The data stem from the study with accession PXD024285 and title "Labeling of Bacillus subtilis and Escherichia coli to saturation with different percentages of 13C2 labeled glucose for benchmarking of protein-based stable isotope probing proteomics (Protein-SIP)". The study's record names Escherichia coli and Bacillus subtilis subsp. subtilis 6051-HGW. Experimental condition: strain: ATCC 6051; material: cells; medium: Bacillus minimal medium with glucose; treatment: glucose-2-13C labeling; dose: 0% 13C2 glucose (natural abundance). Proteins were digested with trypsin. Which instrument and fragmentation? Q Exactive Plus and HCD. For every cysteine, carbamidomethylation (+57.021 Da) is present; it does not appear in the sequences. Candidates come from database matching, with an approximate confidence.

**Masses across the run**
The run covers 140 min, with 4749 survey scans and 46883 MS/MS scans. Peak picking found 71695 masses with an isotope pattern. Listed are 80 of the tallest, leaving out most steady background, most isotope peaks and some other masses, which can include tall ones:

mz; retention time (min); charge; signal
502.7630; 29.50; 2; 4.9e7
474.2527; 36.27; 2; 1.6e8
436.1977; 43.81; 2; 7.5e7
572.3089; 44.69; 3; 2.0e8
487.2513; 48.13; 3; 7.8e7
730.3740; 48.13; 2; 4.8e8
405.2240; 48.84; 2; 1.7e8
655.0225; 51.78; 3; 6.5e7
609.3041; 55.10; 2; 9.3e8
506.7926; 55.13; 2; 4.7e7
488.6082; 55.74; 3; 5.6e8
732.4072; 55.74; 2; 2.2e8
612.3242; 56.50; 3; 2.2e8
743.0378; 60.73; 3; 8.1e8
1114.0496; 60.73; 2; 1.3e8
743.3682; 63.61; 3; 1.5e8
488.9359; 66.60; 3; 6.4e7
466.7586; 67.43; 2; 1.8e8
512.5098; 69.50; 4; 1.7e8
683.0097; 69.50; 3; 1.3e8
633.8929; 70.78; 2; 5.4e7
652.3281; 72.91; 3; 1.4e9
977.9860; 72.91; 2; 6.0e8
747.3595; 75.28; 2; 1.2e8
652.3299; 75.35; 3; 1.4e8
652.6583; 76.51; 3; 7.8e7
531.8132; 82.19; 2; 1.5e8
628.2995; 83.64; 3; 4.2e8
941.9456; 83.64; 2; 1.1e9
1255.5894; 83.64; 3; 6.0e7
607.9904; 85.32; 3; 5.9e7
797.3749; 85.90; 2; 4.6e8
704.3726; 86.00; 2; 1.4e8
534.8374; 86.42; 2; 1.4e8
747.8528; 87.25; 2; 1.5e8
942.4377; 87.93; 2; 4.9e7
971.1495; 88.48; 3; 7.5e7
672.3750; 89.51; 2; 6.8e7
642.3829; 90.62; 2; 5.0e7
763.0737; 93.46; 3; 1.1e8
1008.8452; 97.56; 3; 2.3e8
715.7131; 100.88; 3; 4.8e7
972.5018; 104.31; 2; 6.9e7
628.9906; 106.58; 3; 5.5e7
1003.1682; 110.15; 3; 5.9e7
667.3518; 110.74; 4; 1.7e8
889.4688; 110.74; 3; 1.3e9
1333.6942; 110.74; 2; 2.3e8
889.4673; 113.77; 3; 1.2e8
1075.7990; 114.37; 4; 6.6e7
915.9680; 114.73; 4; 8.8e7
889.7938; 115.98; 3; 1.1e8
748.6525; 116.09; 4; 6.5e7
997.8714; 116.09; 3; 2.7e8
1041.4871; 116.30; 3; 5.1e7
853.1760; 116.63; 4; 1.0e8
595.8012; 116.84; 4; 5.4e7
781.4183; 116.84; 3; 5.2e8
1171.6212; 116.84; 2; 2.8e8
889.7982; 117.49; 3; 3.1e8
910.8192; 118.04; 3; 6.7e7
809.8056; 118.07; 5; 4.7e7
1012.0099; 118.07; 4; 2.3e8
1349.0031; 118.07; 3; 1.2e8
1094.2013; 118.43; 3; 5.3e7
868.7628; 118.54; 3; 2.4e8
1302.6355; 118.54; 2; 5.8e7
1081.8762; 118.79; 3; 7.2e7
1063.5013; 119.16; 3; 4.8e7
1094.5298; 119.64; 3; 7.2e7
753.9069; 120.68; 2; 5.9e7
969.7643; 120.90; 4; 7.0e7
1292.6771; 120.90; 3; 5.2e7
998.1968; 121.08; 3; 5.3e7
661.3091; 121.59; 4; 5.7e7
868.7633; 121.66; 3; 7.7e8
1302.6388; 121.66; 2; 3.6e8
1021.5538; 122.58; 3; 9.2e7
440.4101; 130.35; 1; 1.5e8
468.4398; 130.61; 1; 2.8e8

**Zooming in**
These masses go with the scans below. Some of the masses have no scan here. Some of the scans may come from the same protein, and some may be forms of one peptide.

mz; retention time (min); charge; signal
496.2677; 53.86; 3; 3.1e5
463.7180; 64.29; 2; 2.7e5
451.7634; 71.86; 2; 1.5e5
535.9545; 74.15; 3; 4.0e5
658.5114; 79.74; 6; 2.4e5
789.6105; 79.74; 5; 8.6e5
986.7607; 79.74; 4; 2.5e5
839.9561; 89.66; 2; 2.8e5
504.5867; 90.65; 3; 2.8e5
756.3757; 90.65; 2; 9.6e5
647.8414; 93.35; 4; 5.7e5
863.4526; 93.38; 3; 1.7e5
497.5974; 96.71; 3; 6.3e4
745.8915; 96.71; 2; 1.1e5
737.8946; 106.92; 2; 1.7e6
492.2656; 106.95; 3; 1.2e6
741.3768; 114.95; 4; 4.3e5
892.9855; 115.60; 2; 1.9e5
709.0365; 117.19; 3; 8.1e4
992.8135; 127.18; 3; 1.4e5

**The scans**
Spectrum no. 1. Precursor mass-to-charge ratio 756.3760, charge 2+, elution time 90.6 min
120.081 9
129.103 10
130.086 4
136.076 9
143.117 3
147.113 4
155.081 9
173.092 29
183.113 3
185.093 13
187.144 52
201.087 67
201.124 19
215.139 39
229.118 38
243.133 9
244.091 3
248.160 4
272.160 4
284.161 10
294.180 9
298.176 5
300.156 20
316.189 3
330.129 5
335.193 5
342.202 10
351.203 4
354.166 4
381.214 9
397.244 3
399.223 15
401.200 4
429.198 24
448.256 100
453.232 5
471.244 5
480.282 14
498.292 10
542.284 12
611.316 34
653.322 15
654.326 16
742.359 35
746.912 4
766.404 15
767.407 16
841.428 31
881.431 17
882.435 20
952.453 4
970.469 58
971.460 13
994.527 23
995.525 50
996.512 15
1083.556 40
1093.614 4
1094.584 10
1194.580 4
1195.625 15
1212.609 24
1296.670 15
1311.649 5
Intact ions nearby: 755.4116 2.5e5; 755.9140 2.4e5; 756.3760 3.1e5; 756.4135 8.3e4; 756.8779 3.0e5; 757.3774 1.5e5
Peptide: AEVEIEVMYPGFK
Confidence: very strong, 99%
Other possibilities: none in contention
What each peak is:
mz,ion
120.081,immonium F
129.103,y(1)-H2O
130.086,y(1)-NH3
136.076,immonium Y
147.113,y(1)
155.081,internal PG
173.092,a(2)
201.087,b(2)
201.124,internal EV-CO
229.118,internal EV
243.133,internal EI
272.160,a(3)
294.180,y(2)
300.156,b(3)
342.202,internal VEI
351.203,y(3)
429.198,b(4)
448.256,y(4)
471.244,internal EVEI
542.284,b(5)
611.316,y(5)
653.322,b(6)-H2O
742.359,y(6)
841.428,y(7)
952.453,y(8)-H2O
970.469,y(8)
1083.556,y(9)
1194.580,y(10)-H2O
1212.609,y(10)
Likely interfering peptide: TLTTVIDIGNFSTK [z=2] - b(2) 215.139, y(2) 248.160, b(3) 316.189, y(3) 335.193, y(8) 881.431, y(9) 994.527

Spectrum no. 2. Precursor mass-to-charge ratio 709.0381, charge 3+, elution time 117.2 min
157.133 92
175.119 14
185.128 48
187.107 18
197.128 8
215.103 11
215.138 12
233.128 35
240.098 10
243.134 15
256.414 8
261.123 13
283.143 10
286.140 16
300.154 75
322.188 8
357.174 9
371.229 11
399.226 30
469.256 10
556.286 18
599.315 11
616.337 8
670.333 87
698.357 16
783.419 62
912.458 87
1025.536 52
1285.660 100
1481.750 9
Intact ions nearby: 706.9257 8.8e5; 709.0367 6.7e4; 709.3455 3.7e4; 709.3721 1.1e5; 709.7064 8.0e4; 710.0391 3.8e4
Peptide: AIDVALEQPYLEINSFFR
Confidence: very strong, 99%
Other possibilities: none in contention
What each peak is:
mz,ion
157.133,a(2)
175.119,y(1)
185.128,b(2)
187.107,internal DV-CO
215.103,internal DV
215.138,internal LE-CO
233.128,internal PY-CO
243.134,internal LE
261.123,internal PY
286.140,internal DVA
300.154,b(3)
322.188,y(2)
357.174,internal EIN
371.229,a(4)
399.226,b(4)
469.256,y(3)
556.286,y(4)
616.337,internal PYLEI
670.333,y(5)
698.357,y(11)-H2O++
783.419,y(6)
912.458,y(7)
1025.536,y(8)
1285.660,y(10)

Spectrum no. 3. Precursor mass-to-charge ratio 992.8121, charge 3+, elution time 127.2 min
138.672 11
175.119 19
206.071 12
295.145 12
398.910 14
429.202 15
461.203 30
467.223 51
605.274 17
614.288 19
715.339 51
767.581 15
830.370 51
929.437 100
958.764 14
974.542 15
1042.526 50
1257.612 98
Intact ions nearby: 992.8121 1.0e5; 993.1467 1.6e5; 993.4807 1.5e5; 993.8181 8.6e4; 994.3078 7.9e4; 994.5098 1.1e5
Peptide: GQSFNAPYEAIGEELLSQLVDTFYER
Confidence: strong, 90%
Other possibilities: none in contention
What each peak is:
mz,ion
175.119,y(1)
461.203,internal APYE
467.223,y(3)
605.274,b(6)
614.288,y(4)
715.339,y(5)
830.370,y(6)
929.437,y(7)
1042.526,y(8)
1257.612,y(10)

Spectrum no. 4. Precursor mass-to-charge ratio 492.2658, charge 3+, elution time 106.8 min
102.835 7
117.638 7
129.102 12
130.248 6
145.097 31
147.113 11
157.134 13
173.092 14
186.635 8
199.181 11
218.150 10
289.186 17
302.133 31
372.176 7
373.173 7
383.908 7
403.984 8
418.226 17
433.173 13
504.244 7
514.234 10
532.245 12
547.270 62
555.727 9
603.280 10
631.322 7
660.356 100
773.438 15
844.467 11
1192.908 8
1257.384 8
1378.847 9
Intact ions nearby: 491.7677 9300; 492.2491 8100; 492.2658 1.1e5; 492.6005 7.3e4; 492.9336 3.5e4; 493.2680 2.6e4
Peptide: TAEMVVAIIEEAAK
Confidence: very strong, 99%
Other possibilities: none in contention
What each peak is:
mz,ion
129.102,y(1)-H2O
145.097,y(3)++
147.113,y(1)
173.092,b(2)
218.150,y(2)
289.186,y(3)
302.133,b(3)
372.176,internal IEE
418.226,y(4)
433.173,b(4)
504.244,a(5)
514.234,b(5)-H2O
532.245,b(5)
547.270,y(5)
660.356,y(6)
773.438,y(7)
844.467,y(8)

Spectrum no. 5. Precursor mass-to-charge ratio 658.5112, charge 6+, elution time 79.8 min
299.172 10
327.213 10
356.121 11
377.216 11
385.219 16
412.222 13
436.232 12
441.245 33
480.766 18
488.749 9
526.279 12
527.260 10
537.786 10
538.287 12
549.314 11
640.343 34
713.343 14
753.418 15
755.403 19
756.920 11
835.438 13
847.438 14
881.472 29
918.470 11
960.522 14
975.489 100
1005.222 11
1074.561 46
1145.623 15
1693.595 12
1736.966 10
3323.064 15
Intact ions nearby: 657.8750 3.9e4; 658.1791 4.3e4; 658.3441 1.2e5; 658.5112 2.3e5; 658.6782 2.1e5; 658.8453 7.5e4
Peptide: IGRPSELQTSGGGSDANVIAGHGIPTVNLAVGYEQIHTK with an M+2 precursor
Confidence: strong, 85%
Other possibilities: none of these [very weak, 15%]
What each peak is:
mz,ion
299.172,internal NLA
327.213,b(3)
377.216,b(7)++
385.219,y(3)
412.222,internal PTVN
441.245,b(8)++
526.279,b(10)-H2O++
537.786,y(9)++
538.287,y(9)++ iso1
640.343,b(6)
713.343,b(15)-NH3++
753.418,b(7)
755.403,y(6)
835.438,y(15)++
881.472,b(8)
918.470,y(7)
975.489,y(8)
1074.561,y(9)

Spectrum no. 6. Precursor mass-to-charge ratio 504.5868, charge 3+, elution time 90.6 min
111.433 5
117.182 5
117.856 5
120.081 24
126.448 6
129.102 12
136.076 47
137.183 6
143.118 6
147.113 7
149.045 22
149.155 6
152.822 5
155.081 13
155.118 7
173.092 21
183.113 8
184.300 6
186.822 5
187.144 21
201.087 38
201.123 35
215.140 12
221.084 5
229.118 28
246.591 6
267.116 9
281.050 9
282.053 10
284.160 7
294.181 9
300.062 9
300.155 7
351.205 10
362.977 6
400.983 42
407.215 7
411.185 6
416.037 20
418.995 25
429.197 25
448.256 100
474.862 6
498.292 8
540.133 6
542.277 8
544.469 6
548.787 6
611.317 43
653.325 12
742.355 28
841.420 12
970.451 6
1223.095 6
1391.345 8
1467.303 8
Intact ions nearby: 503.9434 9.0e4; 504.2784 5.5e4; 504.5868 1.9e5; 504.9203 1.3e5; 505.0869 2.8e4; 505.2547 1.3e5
Same neutral mass as scan 1, at another charge and at about the same time. Recurring here: scan 1's y(1), y(2), y(3), y(4), y(5), y(6), y(7) and y(8).
Peptide: AEVEIEVMYPGFK
Confidence: very strong, 99%
Other possibilities: none in contention
What each peak is:
mz,ion
120.081,immonium F
129.102,y(1)-H2O
136.076,immonium Y
147.113,y(1)
155.081,internal PG
173.092,a(2)
201.087,b(2)
201.123,internal EV-CO
229.118,internal EV
294.181,y(2)
300.155,b(3)
351.205,y(3)
411.185,b(4)-H2O
429.197,b(4)
448.256,y(4)
542.277,b(5)
611.317,y(5)
653.325,b(6)-H2O
742.355,y(6)
841.420,y(7)
970.451,y(8)

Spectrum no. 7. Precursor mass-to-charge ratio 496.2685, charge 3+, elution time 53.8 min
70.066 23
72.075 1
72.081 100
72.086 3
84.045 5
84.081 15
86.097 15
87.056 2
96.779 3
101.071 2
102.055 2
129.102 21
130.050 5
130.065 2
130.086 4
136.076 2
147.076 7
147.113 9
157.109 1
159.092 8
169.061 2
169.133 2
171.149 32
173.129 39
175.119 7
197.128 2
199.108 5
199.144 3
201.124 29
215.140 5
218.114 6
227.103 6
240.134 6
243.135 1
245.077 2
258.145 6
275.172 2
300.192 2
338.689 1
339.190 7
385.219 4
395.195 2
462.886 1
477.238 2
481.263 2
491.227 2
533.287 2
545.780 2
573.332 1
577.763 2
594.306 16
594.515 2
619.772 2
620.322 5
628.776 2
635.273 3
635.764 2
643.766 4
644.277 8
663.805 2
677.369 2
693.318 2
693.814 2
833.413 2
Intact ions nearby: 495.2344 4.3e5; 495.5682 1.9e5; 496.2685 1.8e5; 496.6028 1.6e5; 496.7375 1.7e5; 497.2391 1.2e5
Peptide: SLVPEKMEAQVQK
Confidence: very strong, 99%
Other possibilities: none in contention
What each peak is:
mz,ion
70.066,immonium P
72.081,immonium V
84.045,immonium E-H2O
84.081,immonium K-NH3
86.097,immonium L/I
101.071,immonium Q
102.055,immonium E
129.102,y(1)-H2O
130.086,y(1)-NH3
147.113,y(1)
169.133,internal VP-CO
173.129,a(2)
197.128,internal VP
199.108,internal PE-CO
201.124,b(2)
227.103,internal PE
243.135,y(4)-NH3++
258.145,y(2)-NH3
275.172,y(2)
300.192,b(3)
481.263,y(8)++
545.780,y(9)++
573.332,y(5)
594.306,y(10)++
833.413,y(7)

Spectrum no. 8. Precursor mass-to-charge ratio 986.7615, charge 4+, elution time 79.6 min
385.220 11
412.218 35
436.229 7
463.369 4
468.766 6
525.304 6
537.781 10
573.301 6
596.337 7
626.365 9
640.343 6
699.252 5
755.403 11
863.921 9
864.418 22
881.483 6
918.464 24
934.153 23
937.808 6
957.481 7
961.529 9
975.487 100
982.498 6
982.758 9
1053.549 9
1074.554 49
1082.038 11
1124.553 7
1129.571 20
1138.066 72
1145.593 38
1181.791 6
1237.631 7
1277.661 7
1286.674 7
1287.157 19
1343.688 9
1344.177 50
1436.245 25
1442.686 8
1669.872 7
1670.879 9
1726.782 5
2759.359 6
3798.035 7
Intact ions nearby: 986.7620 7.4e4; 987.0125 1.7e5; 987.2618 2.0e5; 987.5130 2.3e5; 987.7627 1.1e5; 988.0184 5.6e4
Peptide: IGRPSELQTSGGGSDANVIAGHGIPTVNLAVGYEQIHTK
Confidence: strong, 90%
Other possibilities: none in contention
What each peak is:
mz,ion
385.220,y(3)
412.218,internal PTVN
525.304,internal PTVNL
537.781,y(9)++
573.301,y(10)++
596.337,internal PTVNLA
626.365,y(5)
640.343,b(6)
755.403,y(6)
863.921,b(18)++
881.483,b(8)
918.464,y(7)
957.481,b(30)+++
975.487,y(8)
982.498,p-NH3++++
1074.554,y(9)
1129.571,b(24)-NH3++
1138.066,b(24)++
1145.593,y(10)
1277.661,y(38)+++
1286.674,b(27)++
1343.688,b(28)++
1344.177,y(26)-NH3++
1442.686,b(15)
1669.872,y(15)
1670.879,y(15) iso1

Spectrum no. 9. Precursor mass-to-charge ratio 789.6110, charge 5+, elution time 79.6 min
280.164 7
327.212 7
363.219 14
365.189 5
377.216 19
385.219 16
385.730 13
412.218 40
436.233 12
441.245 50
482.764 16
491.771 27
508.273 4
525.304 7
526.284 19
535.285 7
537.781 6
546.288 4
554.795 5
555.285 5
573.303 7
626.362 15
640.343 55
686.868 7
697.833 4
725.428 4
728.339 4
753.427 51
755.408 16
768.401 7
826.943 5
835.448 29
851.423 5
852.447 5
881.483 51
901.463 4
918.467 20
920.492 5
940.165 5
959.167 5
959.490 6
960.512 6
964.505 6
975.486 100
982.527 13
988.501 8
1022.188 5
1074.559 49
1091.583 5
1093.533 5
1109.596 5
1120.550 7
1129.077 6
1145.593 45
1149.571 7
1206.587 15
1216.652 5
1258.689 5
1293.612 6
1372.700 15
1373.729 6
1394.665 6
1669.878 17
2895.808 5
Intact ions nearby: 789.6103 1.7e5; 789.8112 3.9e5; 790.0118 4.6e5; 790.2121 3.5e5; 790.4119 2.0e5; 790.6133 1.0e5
The same neutral mass as scan 8, in a different charge state and at about the same time. Shared peaks include scan 8's y(6), y(7), y(8), y(9), y(9)++, y(10), y(10)++ and y(15).
Peptide: IGRPSELQTSGGGSDANVIAGHGIPTVNLAVGYEQIHTK
Confidence: very strong, 99%
Other possibilities: none in contention
What each peak is:
mz,ion
327.212,b(3)
377.216,b(7)++
385.219,y(3)
412.218,internal PTVN
441.245,b(8)++
482.764,b(9)-H2O++
491.771,b(9)++
525.304,internal PTVNL
526.284,b(10)-H2O++
535.285,b(10)++
537.781,y(9)++
554.795,b(11)-H2O++
555.285,b(11)-NH3++
573.303,y(10)++
626.362,y(5)
640.343,b(6)
686.868,y(12)++
725.428,a(7)
753.427,b(7)
755.408,y(6)
826.943,y(15)-NH3++
835.448,y(15)++
881.483,b(8)
918.467,y(7)
920.492,y(17)++
940.165,y(28)+++
959.167,y(29)+++
964.505,b(9)-H2O
975.486,y(8)
982.527,b(9)
1074.559,y(9)
1109.596,y(21)++
1129.077,b(24)-H2O++
1145.593,y(10)
1149.571,b(35)+++
1206.587,y(36)+++
1258.689,y(11)
1372.700,y(12)
1669.878,y(15)

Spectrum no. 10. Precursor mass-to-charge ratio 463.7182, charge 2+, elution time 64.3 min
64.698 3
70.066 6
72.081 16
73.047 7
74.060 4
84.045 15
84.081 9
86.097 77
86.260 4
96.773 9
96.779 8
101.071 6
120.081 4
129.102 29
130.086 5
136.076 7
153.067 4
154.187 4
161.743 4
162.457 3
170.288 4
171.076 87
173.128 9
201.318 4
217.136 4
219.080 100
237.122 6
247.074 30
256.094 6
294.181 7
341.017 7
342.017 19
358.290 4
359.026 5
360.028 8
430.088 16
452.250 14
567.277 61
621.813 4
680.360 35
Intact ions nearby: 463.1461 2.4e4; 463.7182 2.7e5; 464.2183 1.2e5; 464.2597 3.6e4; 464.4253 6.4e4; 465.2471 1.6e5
Peptide: MDEAGYIK
Confidence: weak, 60%
Other possibilities: none of these [weak, 40%]
What each peak is:
mz,ion
84.045,immonium E-H2O
84.081,immonium K-NH3
86.097,immonium L/I
129.102,y(1)-H2O
130.086,y(1)-NH3
136.076,immonium Y
219.080,a(2)
247.074,b(2)
680.360,y(6)

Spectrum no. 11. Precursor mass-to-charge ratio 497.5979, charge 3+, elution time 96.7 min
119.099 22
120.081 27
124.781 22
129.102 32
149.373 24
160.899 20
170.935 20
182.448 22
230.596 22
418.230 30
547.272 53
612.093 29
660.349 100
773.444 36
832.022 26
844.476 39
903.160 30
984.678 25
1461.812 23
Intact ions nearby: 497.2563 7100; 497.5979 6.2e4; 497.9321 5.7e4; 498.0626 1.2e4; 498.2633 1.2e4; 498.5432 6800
Relative to scan 4, the neutral mass is about 16.00 Da heavier. The peaks in common include that scan's y(4), y(5), y(6), y(7) and y(8).
Peptide: TAEM[Oxidation]VVAIIEEAAK
Confidence: strong, 90%
Other possibilities: none in contention
What each peak is:
mz,ion
129.102,y(1)-H2O
418.230,y(4)
547.272,y(5)
660.349,y(6)
773.444,y(7)
844.476,y(8)

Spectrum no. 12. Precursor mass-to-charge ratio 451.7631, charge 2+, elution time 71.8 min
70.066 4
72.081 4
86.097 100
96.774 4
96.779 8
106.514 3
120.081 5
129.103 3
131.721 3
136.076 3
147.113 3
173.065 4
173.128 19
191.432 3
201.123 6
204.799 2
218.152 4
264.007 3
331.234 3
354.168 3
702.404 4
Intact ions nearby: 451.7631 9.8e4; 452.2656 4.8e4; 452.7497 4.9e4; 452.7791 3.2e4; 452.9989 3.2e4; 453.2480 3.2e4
Peptide: LSLEELAK
Confidence: very strong, 98%
Other possibilities: none in contention
What each peak is:
mz,ion
86.097,immonium L/I
129.103,y(1)-H2O
147.113,y(1)
173.128,a(2)
201.123,b(2)
218.152,y(2)
331.234,y(3)
702.404,y(6)

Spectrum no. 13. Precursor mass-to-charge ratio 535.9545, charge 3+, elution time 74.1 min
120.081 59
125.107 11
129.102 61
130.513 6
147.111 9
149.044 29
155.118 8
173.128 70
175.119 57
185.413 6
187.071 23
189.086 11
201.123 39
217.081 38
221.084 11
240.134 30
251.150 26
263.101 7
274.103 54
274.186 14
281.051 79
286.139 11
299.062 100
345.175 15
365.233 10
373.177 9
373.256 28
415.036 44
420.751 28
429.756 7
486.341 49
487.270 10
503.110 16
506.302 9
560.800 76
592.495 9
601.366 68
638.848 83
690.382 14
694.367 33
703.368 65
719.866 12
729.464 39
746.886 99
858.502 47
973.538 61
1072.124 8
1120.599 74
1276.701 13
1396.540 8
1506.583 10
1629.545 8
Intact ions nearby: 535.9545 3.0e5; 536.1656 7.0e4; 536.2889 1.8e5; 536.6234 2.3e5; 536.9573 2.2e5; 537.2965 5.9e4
Peptide: LSEGVFDEKDLVVR
Confidence: very strong, 99%
Other possibilities: none in contention
What each peak is:
mz,ion
120.081,immonium F
173.128,a(2)
175.119,y(1)
187.071,internal EG
189.086,internal SE-CO
201.123,b(2)
217.081,internal SE
263.101,internal FD
274.103,internal SEG
274.186,y(2)
286.139,internal EGV
365.233,y(6)++
373.256,y(3)
420.751,y(7)-H2O++
429.756,y(7)++
486.341,y(4)
487.270,y(8)++
560.800,y(9)++
601.366,y(5)
638.848,y(11)++
694.367,y(12)-H2O++
703.368,y(12)++
729.464,y(6)
746.886,y(13)++
858.502,y(7)
973.538,y(8)
1120.599,y(9)
1276.701,y(11)

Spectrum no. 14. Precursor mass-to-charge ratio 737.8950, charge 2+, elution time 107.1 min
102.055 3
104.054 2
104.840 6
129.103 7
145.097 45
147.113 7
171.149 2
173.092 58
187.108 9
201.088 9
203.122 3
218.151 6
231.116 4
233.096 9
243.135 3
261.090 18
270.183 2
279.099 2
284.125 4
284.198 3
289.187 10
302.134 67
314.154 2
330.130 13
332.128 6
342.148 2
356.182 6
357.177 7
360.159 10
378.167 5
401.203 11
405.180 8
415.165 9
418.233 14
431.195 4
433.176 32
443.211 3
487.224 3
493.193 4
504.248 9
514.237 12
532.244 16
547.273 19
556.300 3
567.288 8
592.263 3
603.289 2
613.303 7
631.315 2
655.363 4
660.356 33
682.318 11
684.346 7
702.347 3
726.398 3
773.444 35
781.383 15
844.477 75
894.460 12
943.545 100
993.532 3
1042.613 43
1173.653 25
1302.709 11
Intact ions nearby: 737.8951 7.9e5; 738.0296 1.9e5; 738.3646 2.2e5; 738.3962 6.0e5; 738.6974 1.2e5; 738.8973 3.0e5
The same neutral mass as scan 4, at another charge and at about the same time. The peaks in common include that scan's y(1), y(2), y(3), y(4), y(5), y(6), y(7) and y(8).
Peptide: TAEMVVAIIEEAAK
Confidence: very strong, 99%
Other possibilities: none in contention
What each peak is:
mz,ion
102.055,immonium E
104.054,immonium M
129.103,y(1)-H2O
145.097,a(2)
147.113,y(1)
173.092,b(2)
201.088,internal AE
203.122,internal MV-CO
218.151,y(2)
231.116,internal MV
233.096,internal EM-CO
243.135,internal IE
261.090,internal EM
270.183,internal VVA
284.125,b(3)-H2O
284.198,internal VAI
289.187,y(3)
302.134,b(3)
332.128,internal AEM
342.148,internal EMV-H2O
360.159,internal EMV
401.203,y(4)-NH3
405.180,a(4)
415.165,b(4)-H2O
418.233,y(4)
431.195,internal AEMV
433.176,b(4)
443.211,internal IEEA
504.248,a(5)
514.237,b(5)-H2O
532.244,b(5)
547.273,y(5)
613.303,b(6)-H2O
631.315,b(6)
660.356,y(6)
702.347,b(7)
773.444,y(7)
844.477,y(8)
943.545,y(9)
1042.613,y(10)
1173.653,y(11)
1302.709,y(12)
Likely interfering peptide: DVDYVVEDGQVVIVDSFTGR [z=3] - b(3) 330.130, b(4) 493.193, y(5) 567.288, b(5) 592.263, y(6) 682.318, y(7) 781.383, y(9) 993.532

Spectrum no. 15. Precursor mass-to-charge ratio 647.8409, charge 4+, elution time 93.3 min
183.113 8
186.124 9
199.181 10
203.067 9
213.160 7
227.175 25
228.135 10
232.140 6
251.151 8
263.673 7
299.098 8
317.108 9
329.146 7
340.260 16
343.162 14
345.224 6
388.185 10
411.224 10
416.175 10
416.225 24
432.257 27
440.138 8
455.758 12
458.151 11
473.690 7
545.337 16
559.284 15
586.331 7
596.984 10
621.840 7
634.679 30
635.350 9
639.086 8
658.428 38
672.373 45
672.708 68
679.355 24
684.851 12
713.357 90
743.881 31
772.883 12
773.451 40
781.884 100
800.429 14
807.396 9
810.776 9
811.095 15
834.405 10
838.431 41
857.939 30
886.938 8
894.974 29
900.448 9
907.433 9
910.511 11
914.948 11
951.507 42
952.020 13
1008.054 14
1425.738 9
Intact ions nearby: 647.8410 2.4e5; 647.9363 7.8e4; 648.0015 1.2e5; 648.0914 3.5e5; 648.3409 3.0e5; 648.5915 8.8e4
Peptide: GTSDNVLLLLHGTGGNEHDLLSLGR
Confidence: very strong, 99%
Other possibilities: none in contention
What each peak is:
mz,ion
199.181,internal LL-CO
203.067,internal SD
213.160,internal VL
227.175,internal LL
232.140,y(2)
251.151,internal LH
299.098,internal SDN-H2O
317.108,internal SDN
329.146,internal DNV
340.260,internal LLL
345.224,y(3)
416.175,internal SDNV
432.257,y(4)
455.758,y(8)++
458.151,b(5)-NH3
545.337,y(5)
559.284,y(16)+++
596.984,y(17)+++
634.679,y(18)+++
658.428,y(6)
672.373,y(19)+++
672.708,y(19)+++ iso1
684.851,y(13)++
713.357,y(14)++
772.883,y(15)-H2O++
773.451,y(7)
781.884,y(15)++
800.429,b(8)
810.776,y(23)+++
838.431,y(16)++
894.974,y(17)++
910.511,y(8)
951.507,y(18)++
1008.054,y(19)++

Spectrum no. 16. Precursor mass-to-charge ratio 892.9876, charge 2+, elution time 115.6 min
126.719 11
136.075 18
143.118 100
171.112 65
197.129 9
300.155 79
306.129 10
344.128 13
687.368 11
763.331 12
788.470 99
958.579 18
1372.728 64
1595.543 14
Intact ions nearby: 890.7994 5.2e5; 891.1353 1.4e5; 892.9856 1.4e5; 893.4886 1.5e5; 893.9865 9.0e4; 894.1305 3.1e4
Peptide: GIELPDMAGLPVFIGAGK
Confidence: strong, 90%
Other possibilities: none in contention
What each peak is:
mz,ion
143.118,a(2)
171.112,b(2)
197.129,internal PV
300.155,b(3)
344.128,internal PDM
788.470,y(8)
958.579,y(10)
1372.728,y(14)

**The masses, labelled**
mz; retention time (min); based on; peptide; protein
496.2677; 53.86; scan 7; SLVPEKMEAQVQK; yqjE
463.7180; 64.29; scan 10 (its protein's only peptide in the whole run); MDEAGYIK (uncertain); fadK, if the peptide is right (rests on one peptide)
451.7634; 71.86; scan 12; LSLEELAK; cah
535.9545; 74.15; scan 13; LSEGVFDEKDLVVR; mhqD
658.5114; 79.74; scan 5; IGRPSELQTSGGGSDANVIAGHGIPTVNLAVGYEQIHTK with an M+2 precursor; yqjE
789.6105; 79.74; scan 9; IGRPSELQTSGGGSDANVIAGHGIPTVNLAVGYEQIHTK; yqjE
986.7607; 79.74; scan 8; IGRPSELQTSGGGSDANVIAGHGIPTVNLAVGYEQIHTK; yqjE
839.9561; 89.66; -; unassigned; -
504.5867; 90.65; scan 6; AEVEIEVMYPGFK; yqjE
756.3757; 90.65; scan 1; AEVEIEVMYPGFK; yqjE
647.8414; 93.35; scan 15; GTSDNVLLLLHGTGGNEHDLLSLGR; mhqD
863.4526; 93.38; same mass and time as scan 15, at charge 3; GTSDNVLLLLHGTGGNEHDLLSLGR; mhqD
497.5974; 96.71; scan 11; TAEM[Oxidation]VVAIIEEAAK; yqjE
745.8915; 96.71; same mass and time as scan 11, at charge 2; TAEM[Oxidation]VVAIIEEAAK; yqjE
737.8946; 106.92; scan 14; TAEMVVAIIEEAAK; yqjE
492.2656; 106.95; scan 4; TAEMVVAIIEEAAK; yqjE
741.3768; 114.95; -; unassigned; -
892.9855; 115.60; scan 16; GIELPDMAGLPVFIGAGK; mhqD
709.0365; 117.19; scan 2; AIDVALEQPYLEINSFFR; cah
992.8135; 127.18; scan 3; GQSFNAPYEAIGEELLSQLVDTFYER; yjbI

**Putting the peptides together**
- Scans 1, 4, 5, 6, 7, 8, 9, 11 and 14: 4 peptides of Uncharacterized protein YqjE (yqjE, P54542). These scans cover residues 250-262, 278-290, 308-346 and 358-371 of its 371 residues.
- Scans 2 and 12: 2 peptides of Cephalosporin-C deacetylase (cah, P94388). These scans cover residues 30-37 and 213-230 of its 318 residues.
- Scans 13, 15 and 16: 3 peptides of Putative hydrolase MhqD (mhqD, O34842). These scans cover residues 8-32, 59-72 and 131-148 of its 200 residues.